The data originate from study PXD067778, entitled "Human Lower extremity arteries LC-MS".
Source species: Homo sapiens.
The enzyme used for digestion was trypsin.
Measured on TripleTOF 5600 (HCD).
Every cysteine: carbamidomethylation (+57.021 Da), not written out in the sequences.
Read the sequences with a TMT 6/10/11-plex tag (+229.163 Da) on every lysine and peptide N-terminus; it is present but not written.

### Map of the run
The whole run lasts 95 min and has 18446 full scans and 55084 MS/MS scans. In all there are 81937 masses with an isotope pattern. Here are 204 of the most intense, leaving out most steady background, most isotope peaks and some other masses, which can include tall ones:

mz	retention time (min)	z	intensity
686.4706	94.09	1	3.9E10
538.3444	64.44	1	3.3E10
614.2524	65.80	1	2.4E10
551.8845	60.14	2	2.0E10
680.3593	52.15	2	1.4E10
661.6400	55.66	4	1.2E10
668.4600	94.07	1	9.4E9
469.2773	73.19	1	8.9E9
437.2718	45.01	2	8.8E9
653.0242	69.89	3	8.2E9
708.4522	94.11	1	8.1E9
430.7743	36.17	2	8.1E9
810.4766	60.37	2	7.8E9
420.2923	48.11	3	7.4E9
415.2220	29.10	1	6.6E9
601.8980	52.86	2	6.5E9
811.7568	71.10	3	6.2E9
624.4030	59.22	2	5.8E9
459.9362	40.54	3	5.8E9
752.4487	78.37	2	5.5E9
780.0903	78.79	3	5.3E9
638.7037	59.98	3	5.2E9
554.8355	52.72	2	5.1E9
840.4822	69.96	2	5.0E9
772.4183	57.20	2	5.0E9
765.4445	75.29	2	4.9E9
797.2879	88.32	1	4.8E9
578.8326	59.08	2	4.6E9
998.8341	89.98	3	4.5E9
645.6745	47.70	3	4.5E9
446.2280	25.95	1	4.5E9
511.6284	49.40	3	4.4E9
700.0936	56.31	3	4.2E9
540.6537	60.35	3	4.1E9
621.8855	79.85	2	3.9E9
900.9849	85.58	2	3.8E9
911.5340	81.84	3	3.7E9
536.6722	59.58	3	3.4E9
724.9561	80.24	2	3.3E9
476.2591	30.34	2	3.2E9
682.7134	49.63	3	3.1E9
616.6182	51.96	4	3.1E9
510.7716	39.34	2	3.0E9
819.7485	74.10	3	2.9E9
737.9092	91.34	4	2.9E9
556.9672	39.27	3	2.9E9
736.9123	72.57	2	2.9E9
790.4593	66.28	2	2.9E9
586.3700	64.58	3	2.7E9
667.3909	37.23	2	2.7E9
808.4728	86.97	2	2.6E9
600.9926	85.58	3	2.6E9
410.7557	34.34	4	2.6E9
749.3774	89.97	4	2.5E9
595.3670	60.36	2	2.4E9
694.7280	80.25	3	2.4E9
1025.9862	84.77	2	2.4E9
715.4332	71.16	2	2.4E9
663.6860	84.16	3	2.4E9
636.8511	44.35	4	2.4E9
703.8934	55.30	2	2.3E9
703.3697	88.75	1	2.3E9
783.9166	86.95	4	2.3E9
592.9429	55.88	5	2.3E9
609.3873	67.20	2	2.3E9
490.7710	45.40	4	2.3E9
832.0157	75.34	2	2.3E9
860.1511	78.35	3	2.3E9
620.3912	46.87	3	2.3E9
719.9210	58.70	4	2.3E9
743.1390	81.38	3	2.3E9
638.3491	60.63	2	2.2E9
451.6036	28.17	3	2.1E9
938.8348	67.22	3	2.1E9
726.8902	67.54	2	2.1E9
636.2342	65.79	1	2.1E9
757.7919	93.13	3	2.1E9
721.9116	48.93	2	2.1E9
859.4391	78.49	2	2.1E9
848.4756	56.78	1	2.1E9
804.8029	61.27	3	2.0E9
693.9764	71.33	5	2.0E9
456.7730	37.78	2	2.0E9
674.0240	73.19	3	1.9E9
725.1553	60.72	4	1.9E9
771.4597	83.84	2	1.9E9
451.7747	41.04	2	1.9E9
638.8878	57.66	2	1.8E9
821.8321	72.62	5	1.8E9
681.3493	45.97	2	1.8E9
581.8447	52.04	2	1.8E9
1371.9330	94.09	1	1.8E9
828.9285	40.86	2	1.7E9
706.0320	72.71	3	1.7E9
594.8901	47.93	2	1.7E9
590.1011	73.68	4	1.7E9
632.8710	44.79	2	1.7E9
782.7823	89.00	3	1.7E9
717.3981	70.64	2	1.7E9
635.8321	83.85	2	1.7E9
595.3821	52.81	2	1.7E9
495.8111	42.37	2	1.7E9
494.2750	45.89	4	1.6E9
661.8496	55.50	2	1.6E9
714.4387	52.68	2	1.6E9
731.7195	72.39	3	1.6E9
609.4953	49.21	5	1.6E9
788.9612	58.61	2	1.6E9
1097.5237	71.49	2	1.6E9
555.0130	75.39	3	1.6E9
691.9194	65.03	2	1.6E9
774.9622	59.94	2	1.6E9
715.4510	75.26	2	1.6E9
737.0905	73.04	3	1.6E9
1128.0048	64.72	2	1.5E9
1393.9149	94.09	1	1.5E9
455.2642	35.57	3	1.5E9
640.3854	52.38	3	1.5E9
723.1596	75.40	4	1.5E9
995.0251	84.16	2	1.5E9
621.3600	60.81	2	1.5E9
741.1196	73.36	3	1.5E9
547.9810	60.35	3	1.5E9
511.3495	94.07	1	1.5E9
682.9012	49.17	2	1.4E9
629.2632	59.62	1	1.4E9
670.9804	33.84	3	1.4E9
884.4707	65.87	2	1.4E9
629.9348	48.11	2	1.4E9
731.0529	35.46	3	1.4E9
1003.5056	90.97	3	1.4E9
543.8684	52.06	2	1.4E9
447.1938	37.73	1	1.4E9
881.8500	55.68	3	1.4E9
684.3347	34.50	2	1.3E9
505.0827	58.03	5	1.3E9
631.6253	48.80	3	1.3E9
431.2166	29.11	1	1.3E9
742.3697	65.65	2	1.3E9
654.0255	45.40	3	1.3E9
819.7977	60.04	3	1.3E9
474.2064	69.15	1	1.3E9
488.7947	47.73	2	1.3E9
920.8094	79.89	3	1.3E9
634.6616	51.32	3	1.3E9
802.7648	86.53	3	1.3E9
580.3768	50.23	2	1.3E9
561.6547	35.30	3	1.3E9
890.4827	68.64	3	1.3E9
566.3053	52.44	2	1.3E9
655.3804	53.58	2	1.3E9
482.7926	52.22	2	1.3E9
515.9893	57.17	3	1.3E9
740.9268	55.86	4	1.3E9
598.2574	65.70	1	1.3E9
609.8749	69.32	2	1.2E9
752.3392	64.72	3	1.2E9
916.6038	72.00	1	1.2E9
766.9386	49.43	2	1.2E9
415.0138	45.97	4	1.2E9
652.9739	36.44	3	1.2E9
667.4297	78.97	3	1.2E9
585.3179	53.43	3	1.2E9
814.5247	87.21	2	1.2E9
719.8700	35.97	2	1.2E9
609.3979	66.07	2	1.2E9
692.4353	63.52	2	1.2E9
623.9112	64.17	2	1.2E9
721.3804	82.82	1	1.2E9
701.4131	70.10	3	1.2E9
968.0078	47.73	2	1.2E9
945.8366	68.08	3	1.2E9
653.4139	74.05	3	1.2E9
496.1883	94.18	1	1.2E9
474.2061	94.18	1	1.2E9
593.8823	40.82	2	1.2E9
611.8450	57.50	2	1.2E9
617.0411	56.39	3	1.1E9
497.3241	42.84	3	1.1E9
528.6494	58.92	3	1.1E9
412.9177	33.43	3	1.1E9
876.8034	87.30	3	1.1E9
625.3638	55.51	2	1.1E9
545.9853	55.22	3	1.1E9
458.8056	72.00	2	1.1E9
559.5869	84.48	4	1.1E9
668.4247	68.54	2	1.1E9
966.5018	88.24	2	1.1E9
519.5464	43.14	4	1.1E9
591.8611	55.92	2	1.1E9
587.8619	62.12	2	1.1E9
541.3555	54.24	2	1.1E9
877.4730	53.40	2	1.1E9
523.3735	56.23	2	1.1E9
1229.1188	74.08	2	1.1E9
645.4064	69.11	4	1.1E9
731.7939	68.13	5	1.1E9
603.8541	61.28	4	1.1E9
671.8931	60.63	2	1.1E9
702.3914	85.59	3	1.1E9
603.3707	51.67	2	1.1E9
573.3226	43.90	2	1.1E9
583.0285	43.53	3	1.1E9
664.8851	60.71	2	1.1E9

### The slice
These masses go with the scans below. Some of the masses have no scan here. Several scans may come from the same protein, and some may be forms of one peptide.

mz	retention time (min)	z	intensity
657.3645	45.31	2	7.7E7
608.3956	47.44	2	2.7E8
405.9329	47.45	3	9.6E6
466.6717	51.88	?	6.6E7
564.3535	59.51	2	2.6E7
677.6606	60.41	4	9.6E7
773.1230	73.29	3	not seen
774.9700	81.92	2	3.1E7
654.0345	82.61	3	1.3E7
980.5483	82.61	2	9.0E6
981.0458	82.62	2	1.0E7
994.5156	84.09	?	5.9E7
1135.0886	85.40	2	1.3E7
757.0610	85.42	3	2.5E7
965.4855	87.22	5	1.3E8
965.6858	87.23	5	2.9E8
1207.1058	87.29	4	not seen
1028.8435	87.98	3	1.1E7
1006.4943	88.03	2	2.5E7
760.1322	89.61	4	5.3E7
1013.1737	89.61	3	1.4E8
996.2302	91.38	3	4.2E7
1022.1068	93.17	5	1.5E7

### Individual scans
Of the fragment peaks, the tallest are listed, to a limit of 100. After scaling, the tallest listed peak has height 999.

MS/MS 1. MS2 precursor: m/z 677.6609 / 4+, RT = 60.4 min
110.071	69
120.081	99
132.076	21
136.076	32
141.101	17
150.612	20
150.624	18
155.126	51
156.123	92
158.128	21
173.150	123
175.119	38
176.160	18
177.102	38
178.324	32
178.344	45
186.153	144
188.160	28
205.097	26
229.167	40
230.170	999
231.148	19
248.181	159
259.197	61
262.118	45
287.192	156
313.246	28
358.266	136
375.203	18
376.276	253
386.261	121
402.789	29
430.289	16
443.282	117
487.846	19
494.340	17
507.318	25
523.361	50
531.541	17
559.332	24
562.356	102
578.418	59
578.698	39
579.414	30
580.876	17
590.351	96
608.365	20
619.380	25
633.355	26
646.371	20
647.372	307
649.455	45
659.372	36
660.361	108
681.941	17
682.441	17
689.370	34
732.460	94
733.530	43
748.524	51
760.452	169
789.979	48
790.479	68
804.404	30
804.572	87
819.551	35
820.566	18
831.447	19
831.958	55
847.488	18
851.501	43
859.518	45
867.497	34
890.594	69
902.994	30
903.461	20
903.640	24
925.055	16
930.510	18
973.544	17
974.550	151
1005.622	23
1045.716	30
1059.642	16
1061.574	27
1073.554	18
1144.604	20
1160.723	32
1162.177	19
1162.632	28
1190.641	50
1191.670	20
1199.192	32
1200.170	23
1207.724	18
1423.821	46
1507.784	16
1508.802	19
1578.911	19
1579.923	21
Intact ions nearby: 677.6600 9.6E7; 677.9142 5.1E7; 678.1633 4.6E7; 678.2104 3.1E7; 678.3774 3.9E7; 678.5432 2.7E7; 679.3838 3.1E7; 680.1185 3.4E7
Match: GVGFGLVDSEKDAAVAKK
ID confidence: very strong, 99%
From: Calsequestrin-1 (CASQ1, P31415)
Peak identities:
  230.17 tag ion
  647.37 b5
  376.28 y1
  760.45 b6
  287.19 b1
  974.55 b8
  358.27 a2
  386.26 b2
  443.28 b3
  562.36 a4
  120.08 immonium F
  590.35 b4
  732.46 a6
  804.57 y3
  259.20 a1
  831.96 b12^2+
  523.36 y6^2+
  262.12 internal GFG
  859.52 b7
  733.53 y2
  578.70 y10^3+
  689.37 internal DSEK
  1045.72 y6
  902.99 b14^2+
  402.79 y3^2+
  1061.57 b9
  619.38 a5
  903.64 y4
  487.85 y5^2+
  375.20 internal GFGL
  580.88 y7^2+
  925.06 y11^2+
  1059.64 y14^2+

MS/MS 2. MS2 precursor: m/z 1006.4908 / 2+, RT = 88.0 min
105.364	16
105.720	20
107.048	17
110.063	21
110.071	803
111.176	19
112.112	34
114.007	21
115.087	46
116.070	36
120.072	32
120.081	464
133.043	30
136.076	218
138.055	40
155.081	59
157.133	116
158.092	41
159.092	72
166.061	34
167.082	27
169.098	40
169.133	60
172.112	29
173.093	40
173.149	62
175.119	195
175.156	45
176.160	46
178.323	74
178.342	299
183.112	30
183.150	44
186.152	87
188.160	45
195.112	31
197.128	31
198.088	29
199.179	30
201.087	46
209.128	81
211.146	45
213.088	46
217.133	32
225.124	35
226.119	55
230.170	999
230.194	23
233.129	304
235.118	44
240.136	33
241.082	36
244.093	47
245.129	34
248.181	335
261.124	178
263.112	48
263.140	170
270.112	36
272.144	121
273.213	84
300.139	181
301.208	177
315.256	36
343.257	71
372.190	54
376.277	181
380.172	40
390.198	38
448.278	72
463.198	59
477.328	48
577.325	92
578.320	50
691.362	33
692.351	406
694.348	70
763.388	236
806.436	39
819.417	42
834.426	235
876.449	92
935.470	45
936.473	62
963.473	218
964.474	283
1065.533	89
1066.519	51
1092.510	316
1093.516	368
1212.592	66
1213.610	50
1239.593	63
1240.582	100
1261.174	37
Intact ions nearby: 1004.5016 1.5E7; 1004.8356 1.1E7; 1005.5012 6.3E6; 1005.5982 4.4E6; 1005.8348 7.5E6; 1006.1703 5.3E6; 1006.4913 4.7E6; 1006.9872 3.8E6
Match: AFEDAAEEFHPYIPF
ID confidence: very strong, 99%
From: Calsequestrin-1 (CASQ1, P31415)
Peak identities:
  230.17 tag ion
  110.07 immonium H
  120.08 immonium F
  692.35 b4
  1093.52 b8 13C
  1092.51 b8
  763.39 b5
  834.43 b6
  963.47 b7
  136.08 immonium Y
  301.21 b1
  263.14 y2
  577.33 b3
  273.21 a1
  448.28 b2
  1239.59 b9
  935.47 a7
  806.44 a6
  245.13 y2-H2O

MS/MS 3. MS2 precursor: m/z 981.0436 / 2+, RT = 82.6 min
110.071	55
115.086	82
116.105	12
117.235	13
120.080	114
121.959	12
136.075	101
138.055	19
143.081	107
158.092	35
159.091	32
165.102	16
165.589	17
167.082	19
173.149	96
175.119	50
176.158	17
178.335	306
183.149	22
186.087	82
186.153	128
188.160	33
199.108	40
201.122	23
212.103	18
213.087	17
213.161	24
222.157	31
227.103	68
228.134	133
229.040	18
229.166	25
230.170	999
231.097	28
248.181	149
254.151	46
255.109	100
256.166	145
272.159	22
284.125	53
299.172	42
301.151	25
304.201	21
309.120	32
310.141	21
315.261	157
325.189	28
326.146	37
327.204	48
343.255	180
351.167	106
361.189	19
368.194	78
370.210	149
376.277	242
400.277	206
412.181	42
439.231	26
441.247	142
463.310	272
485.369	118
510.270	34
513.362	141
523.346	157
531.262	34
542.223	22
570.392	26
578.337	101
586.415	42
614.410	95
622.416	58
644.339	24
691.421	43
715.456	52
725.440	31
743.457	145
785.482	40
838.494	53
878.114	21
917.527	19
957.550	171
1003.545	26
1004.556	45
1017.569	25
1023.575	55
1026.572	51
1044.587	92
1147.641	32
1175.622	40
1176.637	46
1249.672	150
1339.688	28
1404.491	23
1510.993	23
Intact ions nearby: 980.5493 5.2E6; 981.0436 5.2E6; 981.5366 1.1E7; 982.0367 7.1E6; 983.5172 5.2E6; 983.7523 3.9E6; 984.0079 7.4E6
Match: LGLTEVDSMYVFK as its M+1 isotope
ID confidence: strong, 90%
From: Calsequestrin-1 (CASQ1, P31415)
Peak identities:
  230.17 tag ion
  376.28 y1
  400.28 b2
  343.26 b1
  957.55 b7
  315.26 a1
  523.35 y2
  743.46 b5
  513.36 b3
  485.37 a3
  120.08 immonium F
  136.08 immonium Y
  614.41 b4
  1044.59 b8
  622.42 y3
  715.46 a5
  1026.57 b8-H2O
  254.15 internal GLT-H2O
  1004.56 y6 13C
  586.42 a4
  785.48 y4
  1175.62 b9
  725.44 b5-H2O
  1003.55 y6
  272.16 internal GLT

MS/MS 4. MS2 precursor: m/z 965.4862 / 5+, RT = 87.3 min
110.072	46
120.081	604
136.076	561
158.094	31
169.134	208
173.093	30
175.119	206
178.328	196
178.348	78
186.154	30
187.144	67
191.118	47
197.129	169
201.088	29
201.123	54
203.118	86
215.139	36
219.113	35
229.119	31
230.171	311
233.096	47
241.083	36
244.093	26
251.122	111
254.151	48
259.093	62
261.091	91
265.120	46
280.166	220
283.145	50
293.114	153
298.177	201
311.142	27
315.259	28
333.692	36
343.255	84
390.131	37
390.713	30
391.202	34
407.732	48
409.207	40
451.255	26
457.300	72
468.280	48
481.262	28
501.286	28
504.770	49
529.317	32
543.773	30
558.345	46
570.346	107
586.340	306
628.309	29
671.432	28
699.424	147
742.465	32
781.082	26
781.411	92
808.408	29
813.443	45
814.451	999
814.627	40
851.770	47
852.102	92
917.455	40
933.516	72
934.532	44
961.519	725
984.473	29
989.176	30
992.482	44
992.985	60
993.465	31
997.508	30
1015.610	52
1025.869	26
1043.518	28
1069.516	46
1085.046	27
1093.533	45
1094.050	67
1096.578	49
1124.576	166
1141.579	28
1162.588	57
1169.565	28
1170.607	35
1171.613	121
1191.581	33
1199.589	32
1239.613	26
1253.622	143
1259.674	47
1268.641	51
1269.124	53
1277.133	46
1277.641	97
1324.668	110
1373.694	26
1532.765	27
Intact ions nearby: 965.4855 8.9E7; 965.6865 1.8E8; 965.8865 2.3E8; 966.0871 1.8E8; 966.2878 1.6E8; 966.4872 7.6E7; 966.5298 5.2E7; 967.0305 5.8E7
Match: LNEIDFYEAFMEEPVTIPDKPNSEEEIVNFVEEHRR
ID confidence: strong, 90%
From: Calsequestrin-1 (CASQ1, P31415)
Peak identities:
  814.45 b5
  961.52 b6
  120.08 immonium F
  136.08 immonium Y
  230.17 tag ion
  586.34 b3
  280.17 internal PVT-H2O
  169.13 internal PV-CO
  175.12 y1
  298.18 internal PVT
  197.13 internal PV
  1124.58 b7
  293.11 internal YE
  699.42 b4
  1253.62 b8
  1324.67 b9
  570.35 internal PDK
  852.10 y19^3+ 13C
  261.09 internal ME
  343.26 b1
  457.30 b2
  187.14 internal TI-CO
  259.09 internal EE
  992.99 y16^2+ 13C
  1162.59 y17-NH3^2+
  201.12 internal VT
  1268.64 y19-NH3^2+
  283.15 internal FY-CO
  468.28 y3
  851.77 y19^3+
  233.10 internal ME-CO
  191.12 internal AF-CO
  110.07 immonium H
  1069.52 y8-NH3
  558.35 a3
  265.12 internal YE-CO
  992.48 y16^2+
  390.13 internal MEE
  215.14 internal TI
  241.08 internal EE-H2O
  219.11 internal AF
  158.09 y1-NH3
  229.12 internal ID
  543.77 y8^2+
  173.09 internal EA-CO
  201.09 internal EA
  808.41 y6-NH3
  315.26 a1
  671.43 a4
  311.14 internal FY
  244.09 internal NE
  781.08 y17^3+
  451.26 y3-NH3

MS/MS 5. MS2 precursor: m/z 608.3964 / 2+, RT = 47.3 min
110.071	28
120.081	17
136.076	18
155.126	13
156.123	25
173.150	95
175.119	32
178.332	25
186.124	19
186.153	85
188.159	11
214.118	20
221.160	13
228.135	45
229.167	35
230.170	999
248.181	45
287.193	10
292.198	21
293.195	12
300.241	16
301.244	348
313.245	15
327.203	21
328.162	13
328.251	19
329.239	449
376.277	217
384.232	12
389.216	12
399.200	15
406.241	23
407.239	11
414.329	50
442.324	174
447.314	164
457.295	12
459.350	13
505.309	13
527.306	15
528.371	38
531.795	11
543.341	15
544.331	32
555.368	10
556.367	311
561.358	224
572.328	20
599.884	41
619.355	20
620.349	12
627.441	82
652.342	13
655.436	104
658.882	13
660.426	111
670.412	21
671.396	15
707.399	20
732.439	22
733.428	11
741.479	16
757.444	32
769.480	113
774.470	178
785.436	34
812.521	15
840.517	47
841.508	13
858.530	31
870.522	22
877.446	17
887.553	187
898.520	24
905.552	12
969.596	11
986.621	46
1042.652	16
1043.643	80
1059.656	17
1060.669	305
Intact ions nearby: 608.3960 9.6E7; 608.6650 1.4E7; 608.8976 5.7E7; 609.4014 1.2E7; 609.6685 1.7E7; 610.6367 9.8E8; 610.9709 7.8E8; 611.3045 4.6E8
Match: VINVNAK
ID confidence: very strong, 99%
From: Calsequestrin-1 (CASQ1, P31415)
Peak identities:
  230.17 tag ion
  329.24 b1
  301.24 a1
  556.37 b3
  561.36 y3
  376.28 y1
  887.55 y6
  774.47 y5
  442.32 b2
  447.31 y2
  769.48 b5
  660.43 y4
  655.44 b4
  627.44 a4
  414.33 a2
  840.52 b6
  228.14 internal IN
  599.88 parent-NH3^2+
  528.37 a3
  544.33 y3-NH3
  757.44 y5-NH3
  870.52 y6-NH3
  327.20 internal INV
  214.12 internal NV
  186.12 internal NV-CO
  399.20 internal NVNA
  812.52 a6
  328.16 internal NVN

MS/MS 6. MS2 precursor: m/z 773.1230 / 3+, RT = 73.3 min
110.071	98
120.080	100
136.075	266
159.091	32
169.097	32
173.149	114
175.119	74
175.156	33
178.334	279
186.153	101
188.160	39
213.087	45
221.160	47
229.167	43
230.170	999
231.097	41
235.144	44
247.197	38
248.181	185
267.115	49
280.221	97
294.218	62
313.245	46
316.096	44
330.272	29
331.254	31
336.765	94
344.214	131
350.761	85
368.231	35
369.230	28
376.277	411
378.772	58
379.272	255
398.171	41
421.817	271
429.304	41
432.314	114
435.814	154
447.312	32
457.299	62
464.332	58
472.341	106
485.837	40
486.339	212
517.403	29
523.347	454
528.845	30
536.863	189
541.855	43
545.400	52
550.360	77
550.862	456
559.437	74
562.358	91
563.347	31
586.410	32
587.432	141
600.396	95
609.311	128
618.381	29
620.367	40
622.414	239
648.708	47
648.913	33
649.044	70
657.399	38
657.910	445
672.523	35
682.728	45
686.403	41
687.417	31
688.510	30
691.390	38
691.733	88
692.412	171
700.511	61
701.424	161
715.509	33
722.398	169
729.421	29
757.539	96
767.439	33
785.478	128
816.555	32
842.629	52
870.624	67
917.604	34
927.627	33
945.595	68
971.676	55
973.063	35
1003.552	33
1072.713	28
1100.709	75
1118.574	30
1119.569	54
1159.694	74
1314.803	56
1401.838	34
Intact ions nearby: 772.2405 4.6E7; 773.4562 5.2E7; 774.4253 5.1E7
Match: KLGLTEVDSMYVFK
ID confidence: very strong, 99%
From: Calsequestrin-1 (CASQ1, P31415)
Peak identities:
  230.17 tag ion
  550.86 b6^2+
  523.35 y2
  657.91 b8^2+
  376.28 y1
  136.08 immonium Y
  379.27 b3^2+
  622.41 y3
  486.34 b5^2+
  692.41 b9-H2O^2+
  701.42 b9^2+
  435.81 b4^2+
  587.43 b1
  785.48 y4
  120.08 immonium F
  757.54 b3
  600.40 b7^2+
  350.76 b2^2+
  1100.71 b6
  559.44 a1
  870.62 b4
  294.22 b1^2+
  700.51 b2
  1314.80 b8
  971.68 b5
  842.63 a4
  213.09 internal TE-H2O
  541.86 b6-H2O^2+
  231.10 internal TE
  672.52 a2
  1401.84 b9
  767.44 parent-NH3^3+
  1003.55 y6
  1118.57 y7
  1072.71 a6

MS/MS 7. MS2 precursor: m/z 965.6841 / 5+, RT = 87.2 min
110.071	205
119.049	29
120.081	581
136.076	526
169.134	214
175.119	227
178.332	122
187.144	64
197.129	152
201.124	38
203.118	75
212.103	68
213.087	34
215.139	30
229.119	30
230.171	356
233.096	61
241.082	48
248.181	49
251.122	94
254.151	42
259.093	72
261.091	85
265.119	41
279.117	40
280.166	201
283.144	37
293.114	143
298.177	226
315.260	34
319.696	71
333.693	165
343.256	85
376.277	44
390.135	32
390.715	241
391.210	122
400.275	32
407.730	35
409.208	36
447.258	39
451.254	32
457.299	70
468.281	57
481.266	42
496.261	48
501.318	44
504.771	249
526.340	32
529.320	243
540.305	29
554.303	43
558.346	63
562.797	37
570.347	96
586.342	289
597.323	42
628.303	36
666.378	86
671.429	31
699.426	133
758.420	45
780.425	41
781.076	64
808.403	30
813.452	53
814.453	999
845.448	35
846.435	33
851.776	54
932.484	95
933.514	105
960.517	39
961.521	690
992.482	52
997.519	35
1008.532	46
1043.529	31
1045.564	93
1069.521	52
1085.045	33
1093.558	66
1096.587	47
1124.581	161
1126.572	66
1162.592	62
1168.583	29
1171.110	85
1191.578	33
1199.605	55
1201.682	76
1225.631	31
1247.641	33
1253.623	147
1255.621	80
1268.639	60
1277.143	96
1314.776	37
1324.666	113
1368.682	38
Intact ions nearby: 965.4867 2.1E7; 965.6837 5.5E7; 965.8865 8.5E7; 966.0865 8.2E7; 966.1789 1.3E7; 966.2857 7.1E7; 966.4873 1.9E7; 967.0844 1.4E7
Match: LNEIDFYEAFMEEPVTIPDKPNSEEEIVNFVEEHRR as its M+1 isotope
ID confidence: strong, 90%
From: Calsequestrin-1 (CASQ1, P31415)
Peak identities:
  814.45 b5
  961.52 b6
  120.08 immonium F
  136.08 immonium Y
  230.17 tag ion
  586.34 b3
  175.12 y1
  298.18 internal PVT
  169.13 internal PV-CO
  110.07 immonium H
  280.17 internal PVT-H2O
  1124.58 b7
  197.13 internal PV
  1253.62 b8
  293.11 internal YE
  699.43 b4
  1324.67 b9
  570.35 internal PDK
  1277.14 y19^2+
  251.12 internal FM-CO
  343.26 b1
  1171.11 y17^2+
  261.09 internal ME
  259.09 internal EE
  457.30 b2
  212.10 internal PN
  781.08 y17^3+
  187.14 internal TI-CO
  558.35 a3
  1162.59 y17-NH3^2+
  233.10 internal ME-CO
  1268.64 y19-NH3^2+
  468.28 y3
  851.78 y19^3+
  992.48 y16^2+
  1069.52 y8-NH3
  241.08 internal EE-H2O
  1096.59 a7
  597.32 y4
  265.12 internal YE-CO
  279.12 internal FM
  201.12 internal VT
  315.26 a1
  213.09 internal PD
  451.25 y3-NH3
  390.14 internal MEE
  671.43 a4
  1225.63 a8
  215.14 internal TI
  229.12 internal ID
  808.40 y6-NH3
  1168.58 y9-NH3

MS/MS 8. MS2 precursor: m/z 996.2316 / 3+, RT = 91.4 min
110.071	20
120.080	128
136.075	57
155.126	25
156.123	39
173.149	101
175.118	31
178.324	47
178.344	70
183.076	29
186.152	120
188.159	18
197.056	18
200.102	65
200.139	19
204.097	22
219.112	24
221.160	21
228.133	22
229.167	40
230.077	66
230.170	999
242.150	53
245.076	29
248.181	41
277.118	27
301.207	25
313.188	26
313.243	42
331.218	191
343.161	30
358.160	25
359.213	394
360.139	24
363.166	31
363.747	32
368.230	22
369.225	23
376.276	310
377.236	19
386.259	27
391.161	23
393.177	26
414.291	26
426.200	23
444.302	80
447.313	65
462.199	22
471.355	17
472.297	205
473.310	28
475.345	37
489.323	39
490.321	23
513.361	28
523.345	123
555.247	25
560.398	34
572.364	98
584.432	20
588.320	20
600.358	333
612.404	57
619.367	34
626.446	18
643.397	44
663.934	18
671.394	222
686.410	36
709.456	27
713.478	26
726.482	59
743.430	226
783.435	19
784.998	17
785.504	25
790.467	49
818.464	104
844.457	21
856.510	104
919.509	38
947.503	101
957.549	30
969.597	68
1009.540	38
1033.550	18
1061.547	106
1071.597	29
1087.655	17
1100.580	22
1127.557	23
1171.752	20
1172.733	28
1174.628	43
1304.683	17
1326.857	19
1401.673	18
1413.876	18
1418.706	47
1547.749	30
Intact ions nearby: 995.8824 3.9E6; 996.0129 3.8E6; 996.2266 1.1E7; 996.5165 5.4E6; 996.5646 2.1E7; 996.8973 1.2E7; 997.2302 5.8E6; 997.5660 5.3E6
Match: ELQAFENIEDEIKLIGYFK
ID confidence: very strong, 99%
From: Calsequestrin-1 (CASQ1, P31415)
Peak identities:
  230.17 tag ion
  359.21 b1
  600.36 b3
  376.28 y1
  743.43 y4
  671.39 b4
  472.30 b2
  331.22 a1
  120.08 immonium F
  523.35 y2
  1061.55 b7
  856.51 y5
  818.46 b5
  947.50 b6
  572.36 a3
  444.30 a2
  969.60 y6
  200.10 internal QA
  136.08 immonium Y
  242.15 internal LQ
  790.47 a5
  1418.71 b10
  643.40 a4
  1174.63 b8
  919.51 a6
  1009.54 b13^2+
  686.41 y3
  1547.75 b11
  245.08 internal ED
  277.12 internal FE
  713.48 internal EIKL
  313.19 internal LQA
  358.16 internal IED
  785.50 y9^2+ 13C
  219.11 internal AF
  391.16 internal FEN
  462.20 internal AFEN
  228.13 internal NI
  584.43 internal IKL
  200.14 internal NI-CO
  1326.86 y7
  1033.55 a7
  1401.67 b10-NH3
  663.93 y7^2+
  785.00 y9^2+

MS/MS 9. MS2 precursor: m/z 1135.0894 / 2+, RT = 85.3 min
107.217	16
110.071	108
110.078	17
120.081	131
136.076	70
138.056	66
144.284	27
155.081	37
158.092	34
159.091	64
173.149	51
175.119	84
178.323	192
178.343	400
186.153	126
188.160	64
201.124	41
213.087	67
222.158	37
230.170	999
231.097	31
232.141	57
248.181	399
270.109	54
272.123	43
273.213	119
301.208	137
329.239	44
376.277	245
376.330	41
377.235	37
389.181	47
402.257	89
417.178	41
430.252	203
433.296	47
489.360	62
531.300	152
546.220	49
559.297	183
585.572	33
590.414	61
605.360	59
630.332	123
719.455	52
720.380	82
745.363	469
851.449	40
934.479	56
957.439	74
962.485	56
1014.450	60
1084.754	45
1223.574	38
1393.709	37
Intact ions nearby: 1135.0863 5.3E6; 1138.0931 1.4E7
Match: AEEADPDGFEFLETLK
ID confidence: very strong, 99%
From: Calsequestrin-1 (CASQ1, P31415)
Peak identities:
  230.17 tag ion
  745.36 b5
  376.28 y1
  430.25 b2
  559.30 b3
  531.30 a3
  301.21 b1
  120.08 immonium F
  630.33 b4
  273.21 a1
  402.26 a2
  957.44 b7
  489.36 y2
  590.41 y3
  1014.45 b8
  270.11 internal PDG
  719.46 y4
  546.22 internal PDGFE
  417.18 internal PDGF

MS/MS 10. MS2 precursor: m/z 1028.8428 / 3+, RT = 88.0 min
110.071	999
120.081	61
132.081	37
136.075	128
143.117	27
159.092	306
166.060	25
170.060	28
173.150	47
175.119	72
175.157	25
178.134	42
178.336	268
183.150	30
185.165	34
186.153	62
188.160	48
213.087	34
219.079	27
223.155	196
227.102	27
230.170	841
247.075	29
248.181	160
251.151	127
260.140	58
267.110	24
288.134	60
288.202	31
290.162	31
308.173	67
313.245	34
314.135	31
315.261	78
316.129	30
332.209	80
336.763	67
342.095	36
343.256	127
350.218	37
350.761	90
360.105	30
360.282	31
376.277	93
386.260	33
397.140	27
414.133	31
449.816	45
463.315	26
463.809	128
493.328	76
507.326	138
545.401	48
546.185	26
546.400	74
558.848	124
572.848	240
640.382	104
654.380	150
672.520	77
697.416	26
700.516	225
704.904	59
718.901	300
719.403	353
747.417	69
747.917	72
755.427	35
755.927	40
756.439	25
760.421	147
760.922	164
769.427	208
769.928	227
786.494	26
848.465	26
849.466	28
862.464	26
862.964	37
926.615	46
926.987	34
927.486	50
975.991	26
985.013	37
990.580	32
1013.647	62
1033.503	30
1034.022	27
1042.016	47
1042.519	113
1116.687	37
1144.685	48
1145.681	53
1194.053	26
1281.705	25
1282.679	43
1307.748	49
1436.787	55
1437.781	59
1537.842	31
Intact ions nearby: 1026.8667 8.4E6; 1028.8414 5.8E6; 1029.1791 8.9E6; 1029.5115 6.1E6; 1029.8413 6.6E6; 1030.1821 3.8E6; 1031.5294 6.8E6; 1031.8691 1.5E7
Match: LKPESMYETWEDDMDGIHIVAF
ID confidence: very strong, 99%
From: Calsequestrin-1 (CASQ1, P31415)
Peak identities:
  110.07 immonium H
  230.17 tag ion
  719.40 b8^2+ 13C
  159.09 immonium W
  718.90 b8^2+
  572.85 b6^2+
  769.93 b9^2+ 13C
  700.52 b2
  769.43 b9^2+
  223.16 internal IH-CO
  760.92 b9-H2O^2+ 13C
  654.38 b7^2+
  760.42 b9-H2O^2+
  507.33 b5^2+
  136.08 immonium Y
  463.81 b4^2+
  251.15 internal IH
  343.26 b1
  1042.52 b13^2+ 13C
  350.76 b2^2+
  315.26 a1
  672.52 a2
  308.17 internal GIH
  1013.65 b5
  120.08 immonium F
  288.13 internal TW
  1437.78 b8 13C
  260.14 internal TW-CO
  1436.79 b8
  1145.68 b6 13C
  927.49 b11^2+ 13C
  1307.75 b7
  1144.69 b6
  1042.02 b13^2+
  926.62 b4
  350.22 y6^2+
  862.96 b10^2+ 13C
  1116.69 a6
  342.10 internal EDD-H2O
  926.99 b11^2+
  1537.84 b9
  314.14 internal PES
  360.11 internal EDD
  1033.50 b13-NH3^2+
  316.13 internal WE
  247.08 internal DM
  219.08 internal SM
  227.10 internal PE
  862.46 b10^2+
  975.99 b12-NH3^2+
  546.19 internal WEDD
  756.44 y7

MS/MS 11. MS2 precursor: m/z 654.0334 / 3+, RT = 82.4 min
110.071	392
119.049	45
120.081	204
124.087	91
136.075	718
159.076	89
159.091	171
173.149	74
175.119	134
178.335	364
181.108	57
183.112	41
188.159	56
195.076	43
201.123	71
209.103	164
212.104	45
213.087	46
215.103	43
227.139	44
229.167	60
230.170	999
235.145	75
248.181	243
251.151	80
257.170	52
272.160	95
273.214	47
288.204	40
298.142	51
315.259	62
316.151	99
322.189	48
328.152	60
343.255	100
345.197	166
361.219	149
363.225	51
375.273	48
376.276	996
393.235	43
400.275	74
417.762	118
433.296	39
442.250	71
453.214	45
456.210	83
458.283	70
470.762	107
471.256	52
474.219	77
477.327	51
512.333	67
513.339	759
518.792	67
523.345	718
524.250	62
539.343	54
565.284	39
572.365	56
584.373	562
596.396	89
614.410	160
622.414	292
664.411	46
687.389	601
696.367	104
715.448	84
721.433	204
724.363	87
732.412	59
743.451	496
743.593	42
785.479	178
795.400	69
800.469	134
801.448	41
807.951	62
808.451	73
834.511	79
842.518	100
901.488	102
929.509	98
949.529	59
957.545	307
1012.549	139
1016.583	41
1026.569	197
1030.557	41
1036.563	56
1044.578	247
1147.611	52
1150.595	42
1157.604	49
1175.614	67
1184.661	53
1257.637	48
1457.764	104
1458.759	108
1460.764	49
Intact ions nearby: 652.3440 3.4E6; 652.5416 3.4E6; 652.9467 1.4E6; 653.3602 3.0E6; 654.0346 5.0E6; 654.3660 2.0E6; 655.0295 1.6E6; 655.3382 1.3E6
Compared with scan 6, this peptide measures about 357.27 Da lighter. Shared peaks include that scan's y1, y2, y3 and y4. Moved by the same mass: scan 6's b3 to 400.28 (b2 here), b5 to 614.41 (b4 here), b6 to 743.45 (b5 here), b8 to 957.55 (b7 here), b9 to 1044.58 (b8 here).
Match: LGLTEVDSMYVFK
ID confidence: very strong, 99%
From: Calsequestrin-1 (CASQ1, P31415)
Peak identities:
  230.17 tag ion
  376.28 y1
  136.08 immonium Y
  523.35 y2
  743.45 b5
  957.55 b7
  622.41 y3
  1044.58 b8
  120.08 immonium F
  1026.57 b8-H2O
  785.48 y4
  614.41 b4
  343.26 b1
  842.52 b6
  272.16 internal GLT
  596.40 b4-H2O
  724.36 y10^2+
  400.28 b2
  1175.61 b9
  315.26 a1
  1157.60 b9-H2O
  1016.58 a8

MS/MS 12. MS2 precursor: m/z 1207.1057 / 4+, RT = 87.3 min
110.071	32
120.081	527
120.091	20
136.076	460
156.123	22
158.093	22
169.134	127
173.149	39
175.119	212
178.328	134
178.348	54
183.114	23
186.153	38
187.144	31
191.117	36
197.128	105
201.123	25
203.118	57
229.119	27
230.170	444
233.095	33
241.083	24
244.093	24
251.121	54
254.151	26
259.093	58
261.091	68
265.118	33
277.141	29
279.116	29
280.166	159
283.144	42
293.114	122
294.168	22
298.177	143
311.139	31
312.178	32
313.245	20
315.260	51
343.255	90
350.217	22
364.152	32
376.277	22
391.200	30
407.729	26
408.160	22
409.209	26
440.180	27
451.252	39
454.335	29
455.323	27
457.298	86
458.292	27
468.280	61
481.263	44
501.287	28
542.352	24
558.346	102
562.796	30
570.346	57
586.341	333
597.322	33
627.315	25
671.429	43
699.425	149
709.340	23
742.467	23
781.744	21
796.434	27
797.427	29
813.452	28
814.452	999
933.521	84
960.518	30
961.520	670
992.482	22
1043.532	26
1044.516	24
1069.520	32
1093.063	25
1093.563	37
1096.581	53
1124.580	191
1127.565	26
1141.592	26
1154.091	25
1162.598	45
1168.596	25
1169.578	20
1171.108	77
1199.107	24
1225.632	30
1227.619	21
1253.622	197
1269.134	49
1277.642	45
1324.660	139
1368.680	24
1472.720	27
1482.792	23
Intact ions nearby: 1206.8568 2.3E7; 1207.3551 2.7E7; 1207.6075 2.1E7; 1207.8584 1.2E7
Match: LNEIDFYEAFMEEPVTIPDKPNSEEEIVNFVEEHRR as its M+2 isotope
ID confidence: strong, 90%
From: Calsequestrin-1 (CASQ1, P31415)
Peak identities:
  814.45 b5
  961.52 b6
  120.08 immonium F
  136.08 immonium Y
  230.17 tag ion
  586.34 b3
  175.12 y1
  1253.62 b8
  1124.58 b7
  280.17 internal PVT-H2O
  699.43 b4
  298.18 internal PVT
  1324.66 b9
  169.13 internal PV-CO
  293.11 internal YE
  197.13 internal PV
  558.35 a3
  343.26 b1
  457.30 b2
  933.52 a6
  1171.11 y17^2+
  261.09 internal ME
  468.28 y3
  259.09 internal EE
  570.35 internal PDK
  251.12 internal FM-CO
  315.26 a1
  1162.60 y17-NH3^2+
  671.43 a4
  283.14 internal FY-CO
  451.25 y3-NH3
  233.10 internal ME-CO
  265.12 internal YE-CO
  597.32 y4
  1069.52 y8-NH3
  364.15 internal YEA
  110.07 immonium H
  311.14 internal FY
  1225.63 a8
  279.12 internal FM
  797.43 b5-NH3
  229.12 internal ID
  440.18 internal FYE
  796.43 b5-H2O
  1168.60 y9-NH3
  201.12 internal VT
  241.08 internal EE-H2O
  244.09 internal NE
  709.34 y5-NH3
  183.11 internal VT-H2O
  992.48 y16^2+
  294.17 internal HR
  158.09 y1-NH3
  408.16 internal FME

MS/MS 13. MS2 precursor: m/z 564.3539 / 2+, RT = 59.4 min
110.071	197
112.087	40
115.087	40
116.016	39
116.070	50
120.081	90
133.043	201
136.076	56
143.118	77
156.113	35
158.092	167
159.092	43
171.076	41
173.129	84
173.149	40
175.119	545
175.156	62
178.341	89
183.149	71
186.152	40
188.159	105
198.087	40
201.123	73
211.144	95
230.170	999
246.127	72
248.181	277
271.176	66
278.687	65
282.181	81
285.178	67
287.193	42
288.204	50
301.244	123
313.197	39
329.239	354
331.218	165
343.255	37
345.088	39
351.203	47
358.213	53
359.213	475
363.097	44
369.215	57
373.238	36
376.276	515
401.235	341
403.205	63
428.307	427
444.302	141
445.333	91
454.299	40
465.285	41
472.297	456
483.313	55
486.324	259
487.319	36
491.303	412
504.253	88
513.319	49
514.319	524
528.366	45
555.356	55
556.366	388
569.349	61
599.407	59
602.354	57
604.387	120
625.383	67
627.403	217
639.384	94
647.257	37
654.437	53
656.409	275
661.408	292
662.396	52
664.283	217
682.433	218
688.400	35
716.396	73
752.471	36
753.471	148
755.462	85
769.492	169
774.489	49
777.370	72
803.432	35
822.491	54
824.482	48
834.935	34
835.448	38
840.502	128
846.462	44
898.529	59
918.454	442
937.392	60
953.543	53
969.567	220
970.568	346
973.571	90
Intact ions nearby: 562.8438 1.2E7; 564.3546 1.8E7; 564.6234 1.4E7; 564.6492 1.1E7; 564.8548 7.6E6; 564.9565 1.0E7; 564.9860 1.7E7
Match: EIPLASLR
ID confidence: very strong, 99%
From: Collagen alpha-1(VIII) chain (COL8A1, P27658)
Peak identities:
  230.17 tag ion
  175.12 y1
  359.21 b1
  472.30 b2
  656.41 y6
  682.43 b4
  769.49 y7
  158.09 y1-NH3
  331.22 a1
  753.47 b5
  444.30 a2
  840.50 b6
  639.38 y6-NH3
  282.18 internal PLA
  271.18 y2-NH3
  569.35 b3
  369.22 internal PLAS
  822.49 b6-H2O
  654.44 a4
  358.21 y3-NH3
  288.20 y2
  112.09 immonium R-NH3
  752.47 y7-NH3
Another precursor seems to contribute: GNLLQCICTGNGR, 3+, precursor 564.62. Ions: b2 401.24, y4 403.21, y5 504.25, b3 514.32, b4 627.40, y6 664.28, b5 755.46, y7 777.37, y8 937.39

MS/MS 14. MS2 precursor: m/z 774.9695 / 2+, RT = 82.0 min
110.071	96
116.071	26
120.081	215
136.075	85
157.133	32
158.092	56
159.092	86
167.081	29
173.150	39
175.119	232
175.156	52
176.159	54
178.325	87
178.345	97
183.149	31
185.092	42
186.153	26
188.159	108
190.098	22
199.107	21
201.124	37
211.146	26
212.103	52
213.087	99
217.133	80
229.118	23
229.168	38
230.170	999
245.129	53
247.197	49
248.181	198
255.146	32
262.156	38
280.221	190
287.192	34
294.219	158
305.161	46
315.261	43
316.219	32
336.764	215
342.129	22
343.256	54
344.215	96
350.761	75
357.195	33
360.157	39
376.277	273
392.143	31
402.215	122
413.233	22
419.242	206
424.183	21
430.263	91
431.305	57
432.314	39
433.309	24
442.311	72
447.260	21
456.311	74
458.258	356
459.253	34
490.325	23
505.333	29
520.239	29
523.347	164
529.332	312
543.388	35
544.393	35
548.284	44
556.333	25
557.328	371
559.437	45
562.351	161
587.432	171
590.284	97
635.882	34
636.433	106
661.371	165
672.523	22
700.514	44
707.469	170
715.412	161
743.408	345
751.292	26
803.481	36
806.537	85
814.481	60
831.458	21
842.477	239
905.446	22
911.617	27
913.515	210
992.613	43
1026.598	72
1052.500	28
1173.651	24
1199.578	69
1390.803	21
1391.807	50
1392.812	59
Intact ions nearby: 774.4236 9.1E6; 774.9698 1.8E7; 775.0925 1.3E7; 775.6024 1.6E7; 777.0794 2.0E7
Match: GGNVWVALFK
ID confidence: very strong, 99%
From: Collagen alpha-1(VIII) chain (COL8A1, P27658)
Peak identities:
  230.17 tag ion
  557.33 b4
  458.26 b3
  743.41 b5
  529.33 a4
  376.28 y1
  842.48 b6
  120.08 immonium F
  913.52 b7
  707.47 y4
  523.35 y2
  715.41 a5
  636.43 y3
  344.22 b2
  430.26 a3
  159.09 immonium W
  806.54 y5
  1026.60 b8
  814.48 a6
  992.61 y6
  287.19 b1
  357.20 internal WVA
  316.22 a2
  505.33 y2-H2O
Another precursor seems to contribute: KIPNPDFFEDLEPFR, 3+, precursor 774.76. Ions: y1 175.12, y3 419.24, y4 548.28, y5 661.37, b2 700.51, y7 905.45, b4 911.62, y9 1199.58

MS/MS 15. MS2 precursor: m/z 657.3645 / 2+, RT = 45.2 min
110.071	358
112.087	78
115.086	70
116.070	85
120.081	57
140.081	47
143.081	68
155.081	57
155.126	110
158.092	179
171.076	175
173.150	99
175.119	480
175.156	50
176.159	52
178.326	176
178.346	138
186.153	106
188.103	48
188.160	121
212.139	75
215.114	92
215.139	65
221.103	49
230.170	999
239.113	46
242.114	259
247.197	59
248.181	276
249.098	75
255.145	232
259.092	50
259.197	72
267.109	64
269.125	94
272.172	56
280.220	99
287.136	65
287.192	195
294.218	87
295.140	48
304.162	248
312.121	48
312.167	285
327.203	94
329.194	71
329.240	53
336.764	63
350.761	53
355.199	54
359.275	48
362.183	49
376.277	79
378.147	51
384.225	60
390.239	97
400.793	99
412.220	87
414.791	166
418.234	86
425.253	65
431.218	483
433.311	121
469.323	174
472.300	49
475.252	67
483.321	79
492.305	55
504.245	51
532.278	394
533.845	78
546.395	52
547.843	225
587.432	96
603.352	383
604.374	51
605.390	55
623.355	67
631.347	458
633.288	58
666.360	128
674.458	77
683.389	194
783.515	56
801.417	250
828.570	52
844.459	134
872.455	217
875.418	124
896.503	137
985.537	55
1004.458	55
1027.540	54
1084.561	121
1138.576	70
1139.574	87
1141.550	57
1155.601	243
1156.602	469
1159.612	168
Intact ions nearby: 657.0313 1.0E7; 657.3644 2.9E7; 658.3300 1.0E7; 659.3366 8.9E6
Match: GMGGVP(ox)GALGPR
ID confidence: very strong, 99%
From: Collagen alpha-1(VIII) chain (COL8A1, P27658)
Peak identities:
  230.17 tag ion
  175.12 y1
  631.35 b5
  532.28 b4
  603.35 a5
  312.17 y3-NH3
  242.11 internal P(ox)GA
  801.42 b7
  255.15 y2-NH3
  872.46 b8
  287.19 b1
  683.39 y7
  158.09 y1-NH3
  896.50 y10
  844.46 a8
  666.36 y7-NH3
  390.24 a2
  412.22 internal P(ox)GALG
  418.23 b2
  112.09 immonium R-NH3
  259.20 a1
  329.19 y3
  475.25 b3
  425.25 y4-NH3
  272.17 y2
  985.54 b9
  1027.54 y11
  355.20 internal P(ox)GAL
Another precursor seems to contribute: KLQHELEEAEER, 3+, precursor 657.03. Ions: y2 304.16, y4 504.25, y5 633.29, b3 828.57, y7 875.42, y8 1004.46

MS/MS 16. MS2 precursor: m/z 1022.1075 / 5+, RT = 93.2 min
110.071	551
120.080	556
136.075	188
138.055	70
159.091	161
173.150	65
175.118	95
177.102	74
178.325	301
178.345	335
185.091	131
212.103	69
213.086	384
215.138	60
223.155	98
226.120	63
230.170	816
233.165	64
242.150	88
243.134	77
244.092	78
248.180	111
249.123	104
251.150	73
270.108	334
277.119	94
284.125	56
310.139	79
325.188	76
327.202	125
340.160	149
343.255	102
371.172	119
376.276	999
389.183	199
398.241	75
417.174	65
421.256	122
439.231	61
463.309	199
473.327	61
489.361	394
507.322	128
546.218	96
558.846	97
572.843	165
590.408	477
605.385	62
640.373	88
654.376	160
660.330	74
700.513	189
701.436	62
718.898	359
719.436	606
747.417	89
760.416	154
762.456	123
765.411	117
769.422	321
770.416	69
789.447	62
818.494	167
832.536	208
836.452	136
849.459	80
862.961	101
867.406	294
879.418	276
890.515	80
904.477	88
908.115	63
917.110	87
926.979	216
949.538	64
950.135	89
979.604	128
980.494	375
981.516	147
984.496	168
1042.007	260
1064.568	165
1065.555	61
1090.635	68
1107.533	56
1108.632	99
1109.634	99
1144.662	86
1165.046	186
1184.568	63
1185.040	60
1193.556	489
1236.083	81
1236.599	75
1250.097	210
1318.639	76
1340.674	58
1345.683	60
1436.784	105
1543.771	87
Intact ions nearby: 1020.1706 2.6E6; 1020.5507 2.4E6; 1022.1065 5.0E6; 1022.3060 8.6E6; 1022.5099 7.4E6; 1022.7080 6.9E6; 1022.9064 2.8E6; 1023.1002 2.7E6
Match: LKPESMYETWEDDMDGIHIVAFAEEADPDGFEFLETLK as its M+1 isotope
ID confidence: very strong, 99%
From: Calsequestrin-1 (CASQ1, P31415)
Peak identities:
  376.28 y1
  230.17 tag ion
  120.08 immonium F
  110.07 immonium H
  1193.56 b16^2+
  590.41 y3
  489.36 y2
  213.09 internal DP
  718.90 b8^2+
  270.11 internal PDG
  769.42 b9^2+
  879.42 b18^3+
  1042.01 b13^2+
  926.98 b11^2+
  1250.10 b17^2+
  832.54 y5
  700.51 b2
  136.08 immonium Y
  1165.05 b15^2+
  984.50 b12^2+
  572.84 b6^2+
  159.09 immonium W
  654.38 b7^2+
  760.42 b9-H2O^2+
  185.09 internal DP-CO
  507.32 b5^2+
  979.60 y6
  421.26 internal GIHI
  1436.78 b8
  249.12 internal FE-CO
  343.26 b1
  223.16 internal IH-CO
  546.22 internal ETWE
  277.12 internal FE
  950.14 b20^3+
  917.11 b19^3+
  243.13 internal LE
  1318.64 b18^2+
  251.15 internal IH
  1090.64 y7-H2O
  701.44 y4-H2O
  1185.04 b16-NH3^2+
  215.14 internal TL
  284.13 internal ADP
  1107.53 b14^2+

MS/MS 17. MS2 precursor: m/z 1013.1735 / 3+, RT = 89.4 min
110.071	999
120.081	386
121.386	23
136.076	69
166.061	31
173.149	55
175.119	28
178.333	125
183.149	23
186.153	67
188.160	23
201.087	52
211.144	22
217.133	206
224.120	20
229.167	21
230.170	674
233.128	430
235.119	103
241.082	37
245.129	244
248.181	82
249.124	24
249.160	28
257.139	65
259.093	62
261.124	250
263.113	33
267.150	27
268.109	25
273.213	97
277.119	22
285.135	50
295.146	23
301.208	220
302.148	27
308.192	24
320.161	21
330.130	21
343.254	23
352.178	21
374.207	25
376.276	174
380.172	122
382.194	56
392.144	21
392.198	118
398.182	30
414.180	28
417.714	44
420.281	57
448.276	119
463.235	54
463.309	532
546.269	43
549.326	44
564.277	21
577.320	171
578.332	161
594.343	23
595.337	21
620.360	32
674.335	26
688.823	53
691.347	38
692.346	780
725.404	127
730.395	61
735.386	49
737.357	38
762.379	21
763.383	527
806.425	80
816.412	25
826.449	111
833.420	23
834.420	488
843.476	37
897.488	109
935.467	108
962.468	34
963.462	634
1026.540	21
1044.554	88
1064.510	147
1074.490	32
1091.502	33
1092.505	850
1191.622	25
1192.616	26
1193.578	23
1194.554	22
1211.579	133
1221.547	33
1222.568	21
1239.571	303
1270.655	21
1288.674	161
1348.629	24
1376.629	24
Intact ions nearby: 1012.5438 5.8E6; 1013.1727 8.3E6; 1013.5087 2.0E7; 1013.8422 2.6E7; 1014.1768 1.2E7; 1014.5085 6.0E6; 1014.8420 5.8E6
Against scan 2, this peptide measures about 1025.53 Da heavier. Shared peaks include that scan's b2, b3, b4, b5, b6, b7, b8 and b9. Moved by the same mass: that scan's y2 to 1288.67 (y9 here).
Match: AFEDAAEEFHPYIPFFATFDSK
ID confidence: very strong, 99%
From: Calsequestrin-1 (CASQ1, P31415)
Peak identities:
  110.07 immonium H
  1092.51 b8
  692.35 b4
  230.17 tag ion
  963.46 b7
  463.31 y2
  763.38 b5
  834.42 b6
  233.13 internal PY-CO
  120.08 immonium F
  1239.57 b9
  261.12 internal PY
  245.13 internal PF
  301.21 b1
  217.13 internal PF-CO
  376.28 y1
  577.32 b3
  1288.67 y9
  578.33 y3
  1064.51 a8
  1211.58 a9
  725.40 y4
  448.28 b2
  392.20 internal PFF
  826.45 y5
  897.49 y6
  935.47 a7
  235.12 internal HP
  273.21 a1
  1044.55 y7
  806.43 a6
  136.08 immonium Y
  257.14 internal FH-CO
  259.09 internal EE
  420.28 a2
  463.24 internal PFFA
  688.82 b10^2+
  201.09 internal AE
  285.14 internal FH
  735.39 a5
  549.33 a3
  241.08 internal EE-H2O
  1074.49 b8-H2O
  398.18 internal HPY
  414.18 internal EFH
  267.15 internal FF-CO
  302.15 internal FAT-H2O
  1192.62 y8 13C
  674.34 b4-H2O
  1191.62 y8
  374.21 internal PYI
  816.41 b6-H2O
  1376.63 b10
  249.12 internal TF
  295.15 internal FF
  183.15 internal IP-CO
  277.12 internal FE
  211.14 internal IP
  330.13 internal AEE
  392.14 internal FED
  1026.54 y7-H2O
  320.16 internal FAT

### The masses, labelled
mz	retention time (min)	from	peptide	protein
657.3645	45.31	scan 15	GMGGVP(ox)GALGPR	COL8A1
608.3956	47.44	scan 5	VINVNAK	CASQ1
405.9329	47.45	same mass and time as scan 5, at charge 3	VINVNAK	CASQ1
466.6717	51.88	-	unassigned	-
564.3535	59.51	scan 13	EIPLASLR	COL8A1
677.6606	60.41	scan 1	GVGFGLVDSEKDAAVAKK	CASQ1
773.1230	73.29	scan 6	KLGLTEVDSMYVFK	CASQ1
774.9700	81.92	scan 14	GGNVWVALFK	COL8A1
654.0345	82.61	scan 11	LGLTEVDSMYVFK	CASQ1
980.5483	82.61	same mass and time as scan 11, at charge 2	LGLTEVDSMYVFK	CASQ1
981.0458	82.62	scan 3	LGLTEVDSMYVFK as its M+1 isotope	CASQ1
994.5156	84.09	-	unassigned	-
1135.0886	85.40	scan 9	AEEADPDGFEFLETLK	CASQ1
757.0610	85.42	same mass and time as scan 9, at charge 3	AEEADPDGFEFLETLK	CASQ1
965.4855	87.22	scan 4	LNEIDFYEAFMEEPVTIPDKPNSEEEIVNFVEEHRR	CASQ1
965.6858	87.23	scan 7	LNEIDFYEAFMEEPVTIPDKPNSEEEIVNFVEEHRR as its M+1 isotope	CASQ1
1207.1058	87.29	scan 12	LNEIDFYEAFMEEPVTIPDKPNSEEEIVNFVEEHRR as its M+2 isotope	CASQ1
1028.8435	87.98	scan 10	LKPESMYETWEDDMDGIHIVAF	CASQ1
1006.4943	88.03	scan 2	AFEDAAEEFHPYIPF	CASQ1
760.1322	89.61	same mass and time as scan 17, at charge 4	AFEDAAEEFHPYIPFFATFDSK	CASQ1
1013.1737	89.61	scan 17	AFEDAAEEFHPYIPFFATFDSK	CASQ1
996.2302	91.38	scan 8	ELQAFENIEDEIKLIGYFK	CASQ1
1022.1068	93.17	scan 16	LKPESMYETWEDDMDGIHIVAFAEEADPDGFEFLETLK as its M+1 isotope	CASQ1

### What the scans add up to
- Scans 1, 2, 3, 4, 5, 6, 7, 8, 9, 10, 11, 12, 16 and 17: 11 peptides of Calsequestrin-1 (CASQ1, P31415). These scans cover residues 49-55, 103-133, 169-187, 196-217, 226-261 and 267-304 of its 396 residues.
- Scans 13, 14 and 15: 3 peptides of Collagen alpha-1(VIII) chain (COL8A1, P27658). These scans cover residues 110-117, 363-374 and 671-680 of its 744 residues.